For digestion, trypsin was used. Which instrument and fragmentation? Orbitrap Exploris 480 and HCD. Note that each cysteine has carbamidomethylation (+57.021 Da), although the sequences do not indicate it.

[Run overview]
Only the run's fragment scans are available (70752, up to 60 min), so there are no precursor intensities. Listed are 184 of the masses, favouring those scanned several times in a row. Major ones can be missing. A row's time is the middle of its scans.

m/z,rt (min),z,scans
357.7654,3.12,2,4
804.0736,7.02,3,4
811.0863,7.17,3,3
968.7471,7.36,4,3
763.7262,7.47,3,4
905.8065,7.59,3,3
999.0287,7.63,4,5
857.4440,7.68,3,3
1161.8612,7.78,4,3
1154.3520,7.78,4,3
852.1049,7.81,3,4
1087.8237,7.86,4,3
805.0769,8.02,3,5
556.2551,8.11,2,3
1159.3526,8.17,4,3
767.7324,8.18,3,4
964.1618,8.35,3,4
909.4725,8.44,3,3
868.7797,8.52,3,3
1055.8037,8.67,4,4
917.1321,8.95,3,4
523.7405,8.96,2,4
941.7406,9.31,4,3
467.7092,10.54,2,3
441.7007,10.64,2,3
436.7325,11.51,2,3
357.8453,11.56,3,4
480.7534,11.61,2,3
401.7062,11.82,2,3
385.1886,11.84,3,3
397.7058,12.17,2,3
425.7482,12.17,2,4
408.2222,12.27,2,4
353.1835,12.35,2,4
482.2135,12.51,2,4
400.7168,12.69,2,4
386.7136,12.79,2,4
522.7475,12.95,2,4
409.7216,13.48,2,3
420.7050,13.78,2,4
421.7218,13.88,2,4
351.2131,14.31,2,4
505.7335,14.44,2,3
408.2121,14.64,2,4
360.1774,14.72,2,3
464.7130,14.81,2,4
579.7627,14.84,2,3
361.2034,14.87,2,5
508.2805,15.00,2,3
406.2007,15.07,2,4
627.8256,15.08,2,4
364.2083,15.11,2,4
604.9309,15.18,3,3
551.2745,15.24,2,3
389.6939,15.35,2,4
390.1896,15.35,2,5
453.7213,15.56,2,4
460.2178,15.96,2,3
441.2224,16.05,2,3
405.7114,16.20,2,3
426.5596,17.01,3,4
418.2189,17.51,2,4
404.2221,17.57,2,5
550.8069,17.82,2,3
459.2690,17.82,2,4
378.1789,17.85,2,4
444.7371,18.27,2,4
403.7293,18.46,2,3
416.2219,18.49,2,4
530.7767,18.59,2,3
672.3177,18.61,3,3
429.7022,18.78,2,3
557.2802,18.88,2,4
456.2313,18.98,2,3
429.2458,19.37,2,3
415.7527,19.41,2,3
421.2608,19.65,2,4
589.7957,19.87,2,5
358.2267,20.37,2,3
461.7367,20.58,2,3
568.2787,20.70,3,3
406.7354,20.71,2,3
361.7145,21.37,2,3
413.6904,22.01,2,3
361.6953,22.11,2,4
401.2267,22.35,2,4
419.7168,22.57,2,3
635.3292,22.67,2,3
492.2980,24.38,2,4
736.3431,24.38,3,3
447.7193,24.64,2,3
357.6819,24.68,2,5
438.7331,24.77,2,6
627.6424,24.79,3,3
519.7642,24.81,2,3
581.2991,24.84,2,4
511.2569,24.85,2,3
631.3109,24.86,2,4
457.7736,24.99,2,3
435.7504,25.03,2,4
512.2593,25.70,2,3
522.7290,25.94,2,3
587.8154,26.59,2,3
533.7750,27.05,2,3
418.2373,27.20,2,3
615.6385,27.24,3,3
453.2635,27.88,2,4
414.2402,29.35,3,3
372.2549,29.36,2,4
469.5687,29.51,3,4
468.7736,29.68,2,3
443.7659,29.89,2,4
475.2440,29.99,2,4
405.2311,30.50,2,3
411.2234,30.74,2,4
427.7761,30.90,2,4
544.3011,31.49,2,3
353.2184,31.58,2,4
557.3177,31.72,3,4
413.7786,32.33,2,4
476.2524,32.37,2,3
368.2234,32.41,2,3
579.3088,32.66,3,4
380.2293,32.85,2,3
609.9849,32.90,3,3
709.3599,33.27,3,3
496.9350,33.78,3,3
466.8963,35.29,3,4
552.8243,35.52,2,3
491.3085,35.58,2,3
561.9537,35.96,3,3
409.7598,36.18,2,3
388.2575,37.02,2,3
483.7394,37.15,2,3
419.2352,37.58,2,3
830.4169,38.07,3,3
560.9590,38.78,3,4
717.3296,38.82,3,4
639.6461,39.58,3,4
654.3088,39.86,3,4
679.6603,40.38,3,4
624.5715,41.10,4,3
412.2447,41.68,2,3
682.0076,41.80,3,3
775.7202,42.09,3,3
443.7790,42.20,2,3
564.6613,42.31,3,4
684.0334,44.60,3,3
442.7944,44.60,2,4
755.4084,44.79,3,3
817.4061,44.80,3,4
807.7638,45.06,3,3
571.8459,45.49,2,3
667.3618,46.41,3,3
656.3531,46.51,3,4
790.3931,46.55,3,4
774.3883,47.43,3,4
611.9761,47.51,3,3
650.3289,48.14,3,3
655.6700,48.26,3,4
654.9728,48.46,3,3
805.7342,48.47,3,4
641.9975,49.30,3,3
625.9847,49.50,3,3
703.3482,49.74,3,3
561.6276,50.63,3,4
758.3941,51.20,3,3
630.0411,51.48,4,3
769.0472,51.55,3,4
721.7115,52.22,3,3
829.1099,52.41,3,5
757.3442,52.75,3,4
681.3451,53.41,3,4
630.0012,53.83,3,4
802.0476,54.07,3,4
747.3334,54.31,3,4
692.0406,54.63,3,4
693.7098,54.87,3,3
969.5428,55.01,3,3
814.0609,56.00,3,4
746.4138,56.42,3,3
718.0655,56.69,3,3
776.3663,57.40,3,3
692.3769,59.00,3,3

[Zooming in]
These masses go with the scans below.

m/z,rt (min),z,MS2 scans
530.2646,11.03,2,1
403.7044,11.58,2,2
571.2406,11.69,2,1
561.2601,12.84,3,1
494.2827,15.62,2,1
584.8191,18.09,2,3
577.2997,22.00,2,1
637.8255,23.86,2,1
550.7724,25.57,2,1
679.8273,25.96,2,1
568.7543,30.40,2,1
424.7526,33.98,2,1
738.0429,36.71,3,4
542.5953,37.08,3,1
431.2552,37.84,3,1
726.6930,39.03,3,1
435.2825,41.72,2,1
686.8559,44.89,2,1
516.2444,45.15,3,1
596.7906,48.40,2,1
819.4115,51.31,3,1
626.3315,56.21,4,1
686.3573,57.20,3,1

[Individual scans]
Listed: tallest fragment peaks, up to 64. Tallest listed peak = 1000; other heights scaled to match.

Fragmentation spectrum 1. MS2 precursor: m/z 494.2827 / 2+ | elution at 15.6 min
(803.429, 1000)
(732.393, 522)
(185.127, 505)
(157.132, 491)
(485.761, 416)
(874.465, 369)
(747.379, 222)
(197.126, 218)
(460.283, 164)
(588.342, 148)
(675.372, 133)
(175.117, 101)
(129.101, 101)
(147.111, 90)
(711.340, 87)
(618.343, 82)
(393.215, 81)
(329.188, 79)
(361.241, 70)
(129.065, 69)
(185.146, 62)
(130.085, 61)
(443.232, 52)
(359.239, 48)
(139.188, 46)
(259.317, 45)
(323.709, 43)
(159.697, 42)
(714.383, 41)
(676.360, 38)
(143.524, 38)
Peak labels:
internal-AG 129.07
a2+ 157.13
y1+ 175.12
b2+ 185.13
y6-H2O++ 329.19
y3+ 359.24
y8-H2O++ 393.22
y4+ 460.28
precursor-NH3++ 485.76
y5+ 588.34
y6+ 675.37
y7-H2O+ 714.38
y7+ 732.39
y8+ 803.43
y9+ 874.47
Match: LAAGSQTAIR
How sure: 99%

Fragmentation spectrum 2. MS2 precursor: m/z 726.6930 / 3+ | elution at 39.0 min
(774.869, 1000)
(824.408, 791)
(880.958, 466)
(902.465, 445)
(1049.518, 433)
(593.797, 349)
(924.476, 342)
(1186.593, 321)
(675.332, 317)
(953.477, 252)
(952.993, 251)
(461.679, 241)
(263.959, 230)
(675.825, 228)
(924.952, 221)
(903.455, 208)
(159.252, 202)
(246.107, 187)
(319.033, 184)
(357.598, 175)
Peak labels:
a3+ 246.11
y11++ 593.80
y12++ 675.33
y14++ 774.87
y15++ 824.41
y16++ 880.96
y9+ 902.47
y17++ 924.48
y18++ 952.99
y10+ 1049.52
y11+ 1186.59
Match: GDTGSLVAQYHFGQAGVDSLR
How sure: 90%

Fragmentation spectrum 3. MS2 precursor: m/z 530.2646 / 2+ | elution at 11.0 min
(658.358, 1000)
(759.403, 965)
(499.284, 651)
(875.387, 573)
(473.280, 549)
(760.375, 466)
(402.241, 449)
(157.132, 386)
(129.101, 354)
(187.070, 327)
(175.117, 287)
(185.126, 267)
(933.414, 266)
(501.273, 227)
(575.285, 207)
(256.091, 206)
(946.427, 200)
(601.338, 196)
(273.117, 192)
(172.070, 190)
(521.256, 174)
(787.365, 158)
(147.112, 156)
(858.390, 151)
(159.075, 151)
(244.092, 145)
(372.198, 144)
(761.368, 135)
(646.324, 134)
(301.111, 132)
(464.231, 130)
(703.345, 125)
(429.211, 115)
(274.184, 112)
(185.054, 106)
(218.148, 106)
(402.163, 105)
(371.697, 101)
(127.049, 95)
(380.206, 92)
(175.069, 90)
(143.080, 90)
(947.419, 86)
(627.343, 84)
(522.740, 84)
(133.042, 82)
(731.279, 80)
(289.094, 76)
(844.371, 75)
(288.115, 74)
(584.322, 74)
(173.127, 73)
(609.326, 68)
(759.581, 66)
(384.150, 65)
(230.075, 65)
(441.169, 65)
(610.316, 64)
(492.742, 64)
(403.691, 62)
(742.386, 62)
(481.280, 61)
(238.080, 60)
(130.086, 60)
Peak labels:
b3+ 172.07
y1+ 175.12
internal-GGE 244.09
a4+ 273.12
y2+ 274.18
internal-GET 288.12
b4+ 301.11
y8-NH3++ 371.70
y8++ 380.21
b5-H2O+ 384.15
b5+ 402.16
y4+ 402.24
b6-H2O+ 441.17
y10-H2O++ 464.23
y5+ 473.28
y11-H2O++ 492.74
precursor-H2O++ 521.26
y6+ 601.34
y7+ 658.36
y8-NH3+ 742.39
y8+ 759.40
Match: GGGETGQAGAVR
How sure: 99%

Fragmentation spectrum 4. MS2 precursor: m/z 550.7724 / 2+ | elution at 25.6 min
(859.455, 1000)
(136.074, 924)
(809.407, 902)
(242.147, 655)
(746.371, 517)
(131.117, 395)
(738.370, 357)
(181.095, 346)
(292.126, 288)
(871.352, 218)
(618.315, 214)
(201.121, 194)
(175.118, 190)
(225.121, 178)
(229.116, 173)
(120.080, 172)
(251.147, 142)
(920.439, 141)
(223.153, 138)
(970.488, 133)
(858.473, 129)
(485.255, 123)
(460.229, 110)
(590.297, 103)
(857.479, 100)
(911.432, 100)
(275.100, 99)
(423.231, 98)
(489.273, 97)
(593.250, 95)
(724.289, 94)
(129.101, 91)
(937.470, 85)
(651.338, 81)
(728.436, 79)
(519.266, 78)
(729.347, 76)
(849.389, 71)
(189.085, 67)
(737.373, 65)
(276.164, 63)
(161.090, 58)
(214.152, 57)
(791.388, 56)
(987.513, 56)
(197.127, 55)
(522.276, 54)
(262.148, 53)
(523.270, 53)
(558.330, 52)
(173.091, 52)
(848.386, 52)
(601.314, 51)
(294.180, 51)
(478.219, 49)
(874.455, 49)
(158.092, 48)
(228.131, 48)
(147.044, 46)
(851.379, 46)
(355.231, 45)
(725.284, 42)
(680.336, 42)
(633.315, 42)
Peak labels:
immonium F 120.08
immonium Y 136.07
y1-NH3+ 158.09
y1+ 175.12
b2-NH3+ 275.10
y2+ 276.16
b2+ 292.13
y3+ 423.23
y8-H2O++ 460.23
y5+ 651.34
y6+ 738.37
y7+ 809.41
y8-NH3+ 920.44
y8+ 937.47
Match: YQASVEFTR
How sure: 99%

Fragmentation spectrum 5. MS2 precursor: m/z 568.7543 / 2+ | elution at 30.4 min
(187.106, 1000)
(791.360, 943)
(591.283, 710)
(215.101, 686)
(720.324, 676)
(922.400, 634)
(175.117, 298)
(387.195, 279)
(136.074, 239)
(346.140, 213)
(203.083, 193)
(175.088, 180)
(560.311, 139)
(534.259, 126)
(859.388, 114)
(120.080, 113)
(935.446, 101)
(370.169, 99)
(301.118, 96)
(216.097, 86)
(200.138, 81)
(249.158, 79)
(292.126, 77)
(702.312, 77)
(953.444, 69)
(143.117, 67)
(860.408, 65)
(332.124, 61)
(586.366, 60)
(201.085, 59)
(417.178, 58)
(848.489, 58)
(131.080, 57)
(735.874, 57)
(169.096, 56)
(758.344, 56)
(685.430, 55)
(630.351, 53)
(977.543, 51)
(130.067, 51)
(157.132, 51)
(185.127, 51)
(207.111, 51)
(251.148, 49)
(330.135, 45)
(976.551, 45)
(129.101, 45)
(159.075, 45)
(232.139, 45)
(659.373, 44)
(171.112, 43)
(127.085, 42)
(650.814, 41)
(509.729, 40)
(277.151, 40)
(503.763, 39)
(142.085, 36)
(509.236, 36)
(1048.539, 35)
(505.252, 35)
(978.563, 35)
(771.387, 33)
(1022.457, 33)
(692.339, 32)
Peak labels:
immonium F 120.08
internal-MA-CO 175.09
y1+ 175.12
a2+ 187.11
internal-AE 201.09
internal-MA 203.08
b2+ 215.10
internal-MAE 332.12
b3+ 346.14
y3-NH3+ 370.17
y3+ 387.20
b4+ 417.18
y4+ 534.26
y5+ 591.28
y6-H2O+ 702.31
y6+ 720.32
y7+ 791.36
y8+ 922.40
Match: DVMAEGFPDR
How sure: 99%
Likely also present: SAGAYVQIVAR (2+), giving b2+ 159.08, b3+ 216.10, y5+ 586.37, y6+ 685.43, y7+ 848.49, y9+ 976.55

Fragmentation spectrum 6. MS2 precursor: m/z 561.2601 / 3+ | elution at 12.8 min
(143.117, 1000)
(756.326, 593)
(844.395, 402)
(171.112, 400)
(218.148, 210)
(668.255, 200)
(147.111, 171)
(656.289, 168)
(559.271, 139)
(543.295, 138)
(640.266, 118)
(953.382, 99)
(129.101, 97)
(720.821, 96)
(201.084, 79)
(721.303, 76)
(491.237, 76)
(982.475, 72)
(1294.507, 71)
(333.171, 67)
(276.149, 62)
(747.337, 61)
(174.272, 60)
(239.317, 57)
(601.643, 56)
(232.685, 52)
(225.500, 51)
Peak labels:
y1-H2O+ 129.10
a2+ 143.12
y1+ 147.11
b2+ 171.11
internal-AE 201.08
y2+ 218.15
y3+ 333.17
y9++ 491.24
y5+ 559.27
y12++ 656.29
y13++ 720.82
y14-H2O++ 747.34
y14++ 756.33
y8+ 844.40
Match: AVAEDSQHPSTPEDAK
How sure: 99%

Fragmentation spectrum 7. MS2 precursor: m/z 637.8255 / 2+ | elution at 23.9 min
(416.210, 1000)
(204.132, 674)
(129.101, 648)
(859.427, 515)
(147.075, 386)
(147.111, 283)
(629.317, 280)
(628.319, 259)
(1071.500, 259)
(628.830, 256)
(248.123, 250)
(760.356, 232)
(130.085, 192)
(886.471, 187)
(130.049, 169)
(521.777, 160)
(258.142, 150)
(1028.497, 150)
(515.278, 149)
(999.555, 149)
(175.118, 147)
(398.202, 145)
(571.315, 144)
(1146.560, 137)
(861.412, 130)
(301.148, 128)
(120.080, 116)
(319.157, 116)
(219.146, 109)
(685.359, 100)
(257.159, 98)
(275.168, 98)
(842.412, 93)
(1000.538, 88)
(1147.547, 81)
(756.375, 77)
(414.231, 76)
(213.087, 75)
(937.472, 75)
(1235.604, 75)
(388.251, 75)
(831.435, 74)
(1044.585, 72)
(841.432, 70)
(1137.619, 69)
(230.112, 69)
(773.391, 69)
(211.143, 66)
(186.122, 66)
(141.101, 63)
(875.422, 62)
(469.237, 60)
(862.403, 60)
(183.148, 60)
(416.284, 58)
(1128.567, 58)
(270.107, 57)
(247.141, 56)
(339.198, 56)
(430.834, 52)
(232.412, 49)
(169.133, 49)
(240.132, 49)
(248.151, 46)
Peak labels:
y1-H2O+ 129.10
y1-NH3+ 130.09
y1+ 147.11
b2+ 186.12
y2+ 204.13
internal-PD 213.09
internal-PDG 270.11
b3+ 301.15
y3+ 319.16
y4-H2O+ 398.20
b4+ 414.23
y4+ 416.21
b5+ 515.28
b6+ 629.32
b7+ 760.36
a8+ 831.44
b8+ 859.43
y8+ 861.41
b10+ 1071.50
Match: KGDLTNMVPDGK
How sure: 99%

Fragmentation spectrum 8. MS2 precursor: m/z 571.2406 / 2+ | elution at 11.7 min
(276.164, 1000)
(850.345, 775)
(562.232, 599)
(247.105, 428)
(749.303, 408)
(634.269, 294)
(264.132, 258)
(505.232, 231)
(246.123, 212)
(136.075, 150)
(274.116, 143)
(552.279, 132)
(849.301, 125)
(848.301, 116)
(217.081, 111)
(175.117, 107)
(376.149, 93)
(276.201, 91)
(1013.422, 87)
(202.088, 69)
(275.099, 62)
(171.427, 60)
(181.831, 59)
Peak labels:
immonium Y 136.08
y1+ 175.12
internal-TD 217.08
a2+ 264.13
b2-H2O+ 274.12
b2-NH3+ 275.10
y2+ 276.16
b3-NH3+ 376.15
y4+ 505.23
precursor-H2O++ 562.23
y5+ 634.27
y6+ 749.30
b7-H2O+ 848.30
b7-H2O+ iso1 849.30
y7+ 850.35
Match: QYTDENDTR
How sure: 99%

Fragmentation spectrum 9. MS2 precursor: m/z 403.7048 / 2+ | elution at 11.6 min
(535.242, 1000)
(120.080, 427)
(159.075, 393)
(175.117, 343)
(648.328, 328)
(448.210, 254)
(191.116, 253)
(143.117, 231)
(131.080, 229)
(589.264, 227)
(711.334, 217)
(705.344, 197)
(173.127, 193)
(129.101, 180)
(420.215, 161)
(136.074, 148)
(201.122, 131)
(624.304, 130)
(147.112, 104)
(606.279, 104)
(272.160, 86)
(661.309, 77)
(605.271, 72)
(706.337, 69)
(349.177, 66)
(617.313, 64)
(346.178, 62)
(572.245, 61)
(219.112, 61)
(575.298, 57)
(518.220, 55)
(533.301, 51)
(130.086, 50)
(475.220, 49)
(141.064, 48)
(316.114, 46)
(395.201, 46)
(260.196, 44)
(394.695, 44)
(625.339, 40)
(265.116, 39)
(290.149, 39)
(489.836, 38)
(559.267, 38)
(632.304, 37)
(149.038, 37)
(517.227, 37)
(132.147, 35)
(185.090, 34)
Peak labels:
a2+ 131.08
b2-H2O+ 141.06
b2+ 159.08
internal-LS-CO 173.13
y1+ 175.12
internal-LS 201.12
b3+ 272.16
precursor-H2O++ 394.70
y4+ 448.21
y5-H2O+ 517.23
y5-NH3+ 518.22
y5+ 535.24
y6+ 648.33
y7+ 705.34
Match: TGLSGTDR
How sure: 99%

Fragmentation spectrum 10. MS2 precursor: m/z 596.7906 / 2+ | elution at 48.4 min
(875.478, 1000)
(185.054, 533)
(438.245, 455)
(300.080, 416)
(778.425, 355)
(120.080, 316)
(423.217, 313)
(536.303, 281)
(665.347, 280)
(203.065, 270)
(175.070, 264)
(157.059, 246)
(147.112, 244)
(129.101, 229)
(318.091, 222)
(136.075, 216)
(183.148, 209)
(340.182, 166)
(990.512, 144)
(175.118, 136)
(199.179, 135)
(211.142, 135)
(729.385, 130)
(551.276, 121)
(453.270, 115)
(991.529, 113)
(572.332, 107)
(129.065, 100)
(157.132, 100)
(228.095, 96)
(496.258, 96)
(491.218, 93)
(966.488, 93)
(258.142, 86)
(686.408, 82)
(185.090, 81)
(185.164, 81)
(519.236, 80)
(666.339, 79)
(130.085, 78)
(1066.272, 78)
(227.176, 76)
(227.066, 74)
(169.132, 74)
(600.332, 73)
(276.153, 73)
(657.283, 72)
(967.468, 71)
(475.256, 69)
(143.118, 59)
Peak labels:
immonium F 120.08
y1-H2O+ 129.10
y1-NH3+ 130.09
y1+ 147.11
a2+ 175.07
internal-PL-CO 183.15
b2-H2O+ 185.05
b2+ 203.07
internal-PL 211.14
y2-H2O+ 258.14
y2+ 276.15
b3-H2O+ 300.08
b3+ 318.09
internal-PLE 340.18
y3+ 423.22
y7++ 438.25
internal-PLEI 453.27
y4+ 536.30
internal-PLEIF 600.33
y5+ 665.35
y6+ 778.43
y7+ 875.48
y8+ 990.51
Match: N(+0.98)SDPLEIFEK
How sure: 98%

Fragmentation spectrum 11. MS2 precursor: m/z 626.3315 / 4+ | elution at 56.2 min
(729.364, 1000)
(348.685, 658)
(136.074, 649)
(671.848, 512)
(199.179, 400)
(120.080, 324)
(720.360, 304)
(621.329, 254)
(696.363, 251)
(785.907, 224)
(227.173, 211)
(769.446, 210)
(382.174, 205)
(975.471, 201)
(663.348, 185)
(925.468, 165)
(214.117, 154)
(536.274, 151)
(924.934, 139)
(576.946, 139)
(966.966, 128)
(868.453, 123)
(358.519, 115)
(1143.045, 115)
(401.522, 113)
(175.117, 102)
Peak labels:
immonium F 120.08
immonium Y 136.07
y1+ 175.12
a2+ 199.18
internal-VN 214.12
b2+ 227.17
y5++ 348.69
y8++ 536.27
y10++ 621.33
y11++ 671.85
y5+ 696.36
y12-H2O++ 720.36
y12++ 729.36
b7+ 769.45
y13++ 785.91
y15++ 924.93
y16-NH3++ 966.97
y16++ 975.47
Match: LLVNLTDYLDTGLFLDHRPMR
How sure: 90%

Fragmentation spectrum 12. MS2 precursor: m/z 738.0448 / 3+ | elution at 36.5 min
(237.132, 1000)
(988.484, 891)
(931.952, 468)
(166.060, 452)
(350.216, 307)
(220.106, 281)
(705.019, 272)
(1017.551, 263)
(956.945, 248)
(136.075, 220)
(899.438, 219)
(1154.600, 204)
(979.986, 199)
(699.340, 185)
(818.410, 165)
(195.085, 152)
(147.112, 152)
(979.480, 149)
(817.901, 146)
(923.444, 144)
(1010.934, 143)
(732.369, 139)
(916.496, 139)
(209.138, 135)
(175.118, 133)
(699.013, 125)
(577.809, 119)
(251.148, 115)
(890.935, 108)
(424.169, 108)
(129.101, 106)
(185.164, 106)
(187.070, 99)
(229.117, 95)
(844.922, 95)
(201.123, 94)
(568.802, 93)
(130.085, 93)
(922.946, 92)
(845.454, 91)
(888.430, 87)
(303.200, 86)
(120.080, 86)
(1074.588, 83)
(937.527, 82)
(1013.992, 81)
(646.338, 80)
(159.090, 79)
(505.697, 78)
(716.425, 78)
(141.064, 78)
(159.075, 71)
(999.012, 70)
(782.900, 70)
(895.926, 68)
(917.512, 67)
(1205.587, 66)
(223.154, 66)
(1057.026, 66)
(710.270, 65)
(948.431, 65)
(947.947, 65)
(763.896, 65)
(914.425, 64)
Peak labels:
immonium F 120.08
immonium Y 136.08
y1+ 175.12
internal-LS 201.12
a2+ 209.14
internal-HL-CO 223.15
b2+ 237.13
internal-HL 251.15
b3+ 350.22
y10-H2O++ 568.80
y10++ 577.81
y11++ 646.34
y18+++ 705.02
y6+ 716.43
precursor-NH3+++ 732.37
y14++ 844.92
y7+ 845.45
y15++ 888.43
y8+ 916.50
y16-H2O++ 922.95
y16-NH3++ 923.44
y16++ 931.95
y17-H2O++ 979.48
y17-NH3++ 979.99
y17++ 988.48
y9+ 1017.55
y18++ 1057.03
y10+ 1154.60
Match: VHLSSYFSHHTAEELSLVR
How sure: 99%

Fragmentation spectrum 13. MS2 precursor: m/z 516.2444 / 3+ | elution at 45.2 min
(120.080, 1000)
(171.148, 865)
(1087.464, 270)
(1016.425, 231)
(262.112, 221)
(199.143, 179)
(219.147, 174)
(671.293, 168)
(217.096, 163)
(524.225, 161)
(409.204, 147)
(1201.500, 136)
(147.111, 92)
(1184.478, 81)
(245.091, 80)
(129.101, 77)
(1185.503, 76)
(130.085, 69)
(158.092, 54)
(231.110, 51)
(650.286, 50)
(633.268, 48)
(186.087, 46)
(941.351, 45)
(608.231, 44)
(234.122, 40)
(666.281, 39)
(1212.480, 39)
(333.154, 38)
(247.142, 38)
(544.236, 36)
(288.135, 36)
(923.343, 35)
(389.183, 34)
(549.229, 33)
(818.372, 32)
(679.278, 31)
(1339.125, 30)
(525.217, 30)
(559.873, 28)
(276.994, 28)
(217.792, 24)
Peak labels:
immonium F 120.08
y1-H2O+ 129.10
y1-NH3+ 130.09
y1+ 147.11
internal-NA-CO 158.09
a2+ 171.15
internal-NA 186.09
b2+ 199.14
internal-VF-CO 219.15
internal-T(-18.01)F 231.11
internal-VF 247.14
internal-FNA 333.15
y3+ 409.20
y4+ 524.23
y9++ 544.24
y11-NH3++ 666.28
y5+ 671.29
y6+ 818.37
y8+ 1016.43
y9+ 1087.46
y10-NH3+ 1184.48
y10+ 1201.50
Match: VVFNADT(-18.01)FFDFDK
How sure: 55%
Runners-up: VVFNAD(-18.01)TFFDFDK - 30%
Positional isomers that this scan does not fully resolve.

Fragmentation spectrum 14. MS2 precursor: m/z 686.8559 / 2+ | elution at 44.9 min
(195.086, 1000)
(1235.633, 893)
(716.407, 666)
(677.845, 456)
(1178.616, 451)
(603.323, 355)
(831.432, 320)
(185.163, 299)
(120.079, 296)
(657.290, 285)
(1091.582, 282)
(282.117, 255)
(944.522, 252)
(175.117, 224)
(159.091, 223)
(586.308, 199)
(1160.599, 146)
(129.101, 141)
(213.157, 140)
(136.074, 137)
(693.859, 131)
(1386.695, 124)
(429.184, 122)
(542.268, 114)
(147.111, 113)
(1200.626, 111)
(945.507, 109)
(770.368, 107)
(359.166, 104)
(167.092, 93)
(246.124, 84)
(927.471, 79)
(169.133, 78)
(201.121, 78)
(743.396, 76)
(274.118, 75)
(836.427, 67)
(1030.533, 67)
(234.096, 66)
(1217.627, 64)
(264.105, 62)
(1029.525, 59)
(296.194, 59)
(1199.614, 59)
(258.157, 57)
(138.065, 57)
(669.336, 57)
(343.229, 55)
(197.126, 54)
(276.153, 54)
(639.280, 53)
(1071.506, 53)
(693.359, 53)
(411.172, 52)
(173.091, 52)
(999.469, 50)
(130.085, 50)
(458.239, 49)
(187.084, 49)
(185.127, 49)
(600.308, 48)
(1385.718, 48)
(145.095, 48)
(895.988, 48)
Peak labels: no ion series assigned
Match: not identified

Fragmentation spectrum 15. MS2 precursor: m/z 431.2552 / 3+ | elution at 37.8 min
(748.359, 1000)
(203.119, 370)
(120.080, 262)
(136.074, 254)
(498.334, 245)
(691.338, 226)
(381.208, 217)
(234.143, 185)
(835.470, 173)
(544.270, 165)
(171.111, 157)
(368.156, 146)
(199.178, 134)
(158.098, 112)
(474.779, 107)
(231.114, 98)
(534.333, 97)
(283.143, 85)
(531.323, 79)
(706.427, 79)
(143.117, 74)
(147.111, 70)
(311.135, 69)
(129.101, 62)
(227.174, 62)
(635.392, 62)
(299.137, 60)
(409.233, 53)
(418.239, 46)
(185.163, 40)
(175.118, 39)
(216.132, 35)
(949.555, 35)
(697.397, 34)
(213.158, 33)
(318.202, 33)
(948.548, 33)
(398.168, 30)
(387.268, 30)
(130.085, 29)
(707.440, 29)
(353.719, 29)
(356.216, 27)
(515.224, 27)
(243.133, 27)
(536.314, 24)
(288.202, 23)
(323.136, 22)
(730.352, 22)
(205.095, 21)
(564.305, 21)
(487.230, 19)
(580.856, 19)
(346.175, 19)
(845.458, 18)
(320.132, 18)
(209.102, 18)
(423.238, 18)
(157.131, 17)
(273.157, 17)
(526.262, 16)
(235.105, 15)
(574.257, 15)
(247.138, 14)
Peak labels:
y1+ 175.12
a2+ 203.12
b2+ 231.11
y2+ 288.20
y5++ 318.20
y6++ 353.72
internal-ILE 356.22
y7-H2O++ 409.23
y7++ 418.24
y8++ 474.78
y9++ 531.32
y10++ 580.86
y5+ 635.39
y6+ 706.43
y7+ 835.47
y8+ 948.55
y8+ iso1 949.56
Match: MVILEAPHLLR
How sure: 90%

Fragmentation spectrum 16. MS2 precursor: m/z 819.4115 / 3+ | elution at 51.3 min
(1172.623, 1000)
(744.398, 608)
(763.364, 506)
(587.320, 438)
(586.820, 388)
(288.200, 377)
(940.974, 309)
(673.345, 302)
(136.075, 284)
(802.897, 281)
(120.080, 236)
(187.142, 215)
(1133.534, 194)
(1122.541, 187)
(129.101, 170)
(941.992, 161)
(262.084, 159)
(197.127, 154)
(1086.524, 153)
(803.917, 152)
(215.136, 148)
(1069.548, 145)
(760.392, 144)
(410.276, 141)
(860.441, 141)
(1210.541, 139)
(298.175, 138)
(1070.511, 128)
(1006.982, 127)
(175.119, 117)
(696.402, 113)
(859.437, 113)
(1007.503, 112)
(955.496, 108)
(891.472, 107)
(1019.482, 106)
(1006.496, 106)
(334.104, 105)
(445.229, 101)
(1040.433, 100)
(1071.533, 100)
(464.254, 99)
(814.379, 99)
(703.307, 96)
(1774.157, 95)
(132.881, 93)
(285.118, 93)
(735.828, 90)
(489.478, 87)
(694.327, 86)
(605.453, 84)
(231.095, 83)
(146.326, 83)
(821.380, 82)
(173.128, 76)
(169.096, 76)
Peak labels:
immonium F 120.08
immonium Y 136.08
internal-PA 169.10
y1+ 175.12
a2+ 187.14
b2-H2O+ 197.13
b2+ 215.14
internal-TE 231.10
b3-H2O+ 298.18
internal-SDM 334.10
b4+ 445.23
y4+ 464.25
y11++ 586.82
y11++ iso1 587.32
y7+ 763.36
y15++ 802.90
y16++ 859.44
y8+ 891.47
y17++ 940.97
y18++ 1006.50
y11+ 1172.62
Match: LTTEMYLSDMVPALKPSDAFAR
How sure: 90%

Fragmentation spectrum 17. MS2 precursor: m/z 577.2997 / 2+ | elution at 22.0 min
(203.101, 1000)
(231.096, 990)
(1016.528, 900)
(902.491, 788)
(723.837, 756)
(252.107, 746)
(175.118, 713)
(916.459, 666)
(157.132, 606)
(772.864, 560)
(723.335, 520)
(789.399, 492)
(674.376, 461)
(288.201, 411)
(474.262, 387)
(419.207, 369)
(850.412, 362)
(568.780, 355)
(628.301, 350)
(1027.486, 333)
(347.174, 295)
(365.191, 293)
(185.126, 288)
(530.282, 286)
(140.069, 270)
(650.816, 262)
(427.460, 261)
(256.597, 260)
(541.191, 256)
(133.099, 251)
Peak labels:
y1+ 175.12
b2+ 252.11
b3+ 365.19
y4+ 474.26
precursor-NH3++ 568.78
y6+ 674.38
y7+ 789.40
y8+ 902.49
y9+ 1016.53
Match: HNLDSLAVER
How sure: 99%

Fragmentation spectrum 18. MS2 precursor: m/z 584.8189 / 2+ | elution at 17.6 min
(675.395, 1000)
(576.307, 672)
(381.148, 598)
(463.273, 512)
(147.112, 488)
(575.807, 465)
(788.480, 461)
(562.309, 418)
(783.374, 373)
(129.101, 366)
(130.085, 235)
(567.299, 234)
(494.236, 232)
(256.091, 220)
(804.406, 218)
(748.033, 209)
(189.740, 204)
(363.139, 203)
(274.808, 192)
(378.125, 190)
Peak labels:
y1-H2O+ 129.10
y1-NH3+ 130.09
y1+ 147.11
b3-H2O+ 363.14
b3+ 381.15
y9++ 463.27
b4+ 494.24
y6+ 562.31
precursor-H2O++ 575.81
precursor-NH3++ 576.31
y7+ 675.40
y8+ 788.48
Match: ENHIIASGSIK
How sure: 99%

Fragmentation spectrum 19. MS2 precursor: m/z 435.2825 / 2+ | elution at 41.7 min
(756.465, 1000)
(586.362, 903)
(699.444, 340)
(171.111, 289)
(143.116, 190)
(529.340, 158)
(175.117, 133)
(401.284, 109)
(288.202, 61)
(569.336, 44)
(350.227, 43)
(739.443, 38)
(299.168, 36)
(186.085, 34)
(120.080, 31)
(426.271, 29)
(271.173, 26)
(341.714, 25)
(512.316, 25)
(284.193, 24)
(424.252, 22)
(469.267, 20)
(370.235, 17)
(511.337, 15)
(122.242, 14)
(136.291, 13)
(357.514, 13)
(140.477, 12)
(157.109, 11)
Peak labels:
a2+ 143.12
b2+ 171.11
y1+ 175.12
internal-GQ 186.09
y2-NH3+ 271.17
b3+ 284.19
y2+ 288.20
internal-LGQ 299.17
y6-NH3++ 341.71
y6++ 350.23
y3+ 401.28
precursor-H2O++ 426.27
b5+ 469.27
y4-NH3+ 512.32
y4+ 529.34
y5-NH3+ 569.34
y5+ 586.36
y6+ 699.44
y7-NH3+ 739.44
y7+ 756.47
Match: LGLGQLLR
How sure: 99%

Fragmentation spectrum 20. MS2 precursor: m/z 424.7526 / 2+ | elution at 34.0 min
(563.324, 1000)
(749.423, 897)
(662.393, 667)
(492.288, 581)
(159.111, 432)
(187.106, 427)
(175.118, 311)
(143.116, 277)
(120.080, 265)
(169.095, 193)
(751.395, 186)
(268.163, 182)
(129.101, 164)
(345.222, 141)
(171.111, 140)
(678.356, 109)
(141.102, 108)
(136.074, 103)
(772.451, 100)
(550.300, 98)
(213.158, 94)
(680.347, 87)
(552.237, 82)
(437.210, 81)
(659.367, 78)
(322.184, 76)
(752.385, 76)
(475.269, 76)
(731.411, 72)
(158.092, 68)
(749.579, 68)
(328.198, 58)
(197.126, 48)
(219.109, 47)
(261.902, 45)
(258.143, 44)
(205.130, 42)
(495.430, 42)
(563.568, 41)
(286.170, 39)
Peak labels:
immonium F 120.08
internal-VA-CO 143.12
y1-NH3+ 158.09
a2+ 159.11
b2-H2O+ 169.10
internal-VA 171.11
y1+ 175.12
b2+ 187.11
internal-AF 219.11
internal-SVA 258.14
b3-H2O+ 268.16
y3-NH3+ 328.20
y3+ 345.22
y4+ 492.29
y5+ 563.32
y6+ 662.39
y7-H2O+ 731.41
y7+ 749.42
Match: VSVAFGLR
How sure: 99%

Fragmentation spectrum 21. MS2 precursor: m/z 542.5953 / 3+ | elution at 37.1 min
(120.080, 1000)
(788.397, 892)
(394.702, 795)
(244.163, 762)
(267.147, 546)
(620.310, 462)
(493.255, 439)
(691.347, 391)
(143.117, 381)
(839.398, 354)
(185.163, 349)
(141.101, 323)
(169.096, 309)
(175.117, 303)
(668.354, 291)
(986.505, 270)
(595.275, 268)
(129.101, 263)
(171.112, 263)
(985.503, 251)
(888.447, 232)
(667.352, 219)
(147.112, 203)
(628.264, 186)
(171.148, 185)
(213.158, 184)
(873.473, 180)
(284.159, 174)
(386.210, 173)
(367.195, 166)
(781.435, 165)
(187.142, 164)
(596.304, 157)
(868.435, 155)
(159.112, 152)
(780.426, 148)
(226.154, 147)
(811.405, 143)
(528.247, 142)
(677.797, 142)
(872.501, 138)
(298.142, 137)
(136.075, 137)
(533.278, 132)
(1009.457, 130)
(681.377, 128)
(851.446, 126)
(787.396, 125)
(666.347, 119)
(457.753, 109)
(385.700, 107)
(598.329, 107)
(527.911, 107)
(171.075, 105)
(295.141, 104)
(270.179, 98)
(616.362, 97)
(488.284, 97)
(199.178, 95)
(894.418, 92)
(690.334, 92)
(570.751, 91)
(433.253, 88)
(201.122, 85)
Peak labels: no ion series assigned
Match: unidentified

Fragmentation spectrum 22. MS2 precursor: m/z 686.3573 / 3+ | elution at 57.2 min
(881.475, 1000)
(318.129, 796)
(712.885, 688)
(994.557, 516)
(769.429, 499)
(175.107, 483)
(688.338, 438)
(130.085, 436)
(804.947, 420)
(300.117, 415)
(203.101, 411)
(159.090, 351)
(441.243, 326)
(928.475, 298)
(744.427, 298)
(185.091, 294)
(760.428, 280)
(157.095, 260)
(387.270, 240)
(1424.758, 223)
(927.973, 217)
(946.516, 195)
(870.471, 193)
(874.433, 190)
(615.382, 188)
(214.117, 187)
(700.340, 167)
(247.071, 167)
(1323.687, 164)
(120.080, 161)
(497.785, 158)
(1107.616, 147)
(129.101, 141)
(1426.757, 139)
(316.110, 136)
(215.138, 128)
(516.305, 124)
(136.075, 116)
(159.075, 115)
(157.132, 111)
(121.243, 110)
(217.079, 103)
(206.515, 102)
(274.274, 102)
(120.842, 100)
Peak labels:
a2+ 175.11
b2-H2O+ 185.09
b2+ 203.10
internal-IT 215.14
internal-TD 217.08
internal-DM 247.07
b3-H2O+ 300.12
b3+ 318.13
y3+ 387.27
y7++ 441.24
y8++ 497.79
y5+ 615.38
y12++ 712.89
y6+ 744.43
y13-H2O++ 760.43
y13++ 769.43
y14++ 804.95
y15++ 870.47
y7+ 881.48
y16++ 927.97
y16++ iso1 928.48
y8+ 994.56
y12+ 1424.76
Match: TTDMAITDTLIHEIDVLR
How sure: 99%

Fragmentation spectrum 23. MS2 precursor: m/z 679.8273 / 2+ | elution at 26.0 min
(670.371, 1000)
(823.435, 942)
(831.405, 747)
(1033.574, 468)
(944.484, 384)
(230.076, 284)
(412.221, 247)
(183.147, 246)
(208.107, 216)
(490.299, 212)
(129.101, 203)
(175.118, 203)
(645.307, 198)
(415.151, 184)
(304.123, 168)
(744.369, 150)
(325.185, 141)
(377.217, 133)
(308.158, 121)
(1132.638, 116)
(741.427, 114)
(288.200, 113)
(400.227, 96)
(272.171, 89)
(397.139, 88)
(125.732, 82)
Peak labels:
y1+ 175.12
b2+ 230.08
y2+ 272.17
b4-H2O+ 397.14
y4+ 400.23
b4+ 415.15
y6+ 645.31
y7+ 744.37
y8+ 831.41
y9+ 944.48
Match: NDGQISVNMGAPR
How sure: 99%

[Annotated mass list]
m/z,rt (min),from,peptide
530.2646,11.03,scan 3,GGGETGQAGAVR
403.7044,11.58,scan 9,TGLSGTDR
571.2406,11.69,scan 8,QYTDENDTR
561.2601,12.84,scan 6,AVAEDSQHPSTPEDAK
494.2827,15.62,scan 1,LAAGSQTAIR
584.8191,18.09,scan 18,ENHIIASGSIK
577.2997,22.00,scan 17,HNLDSLAVER
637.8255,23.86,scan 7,KGDLTNMVPDGK
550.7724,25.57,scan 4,YQASVEFTR
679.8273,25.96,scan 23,NDGQISVNMGAPR
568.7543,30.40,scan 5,DVMAEGFPDR
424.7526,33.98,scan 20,VSVAFGLR
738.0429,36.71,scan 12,VHLSSYFSHHTAEELSLVR
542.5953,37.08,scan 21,unassigned
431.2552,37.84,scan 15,MVILEAPHLLR
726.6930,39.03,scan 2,GDTGSLVAQYHFGQAGVDSLR
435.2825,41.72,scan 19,LGLGQLLR
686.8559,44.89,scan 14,unassigned
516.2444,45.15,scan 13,VVFNADT(-18.01)FFDFDK (site uncertain)
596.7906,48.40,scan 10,N(+0.98)SDPLEIFEK
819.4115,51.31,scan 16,LTTEMYLSDMVPALKPSDAFAR
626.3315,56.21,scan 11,LLVNLTDYLDTGLFLDHRPMR
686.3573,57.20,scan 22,TTDMAITDTLIHEIDVLR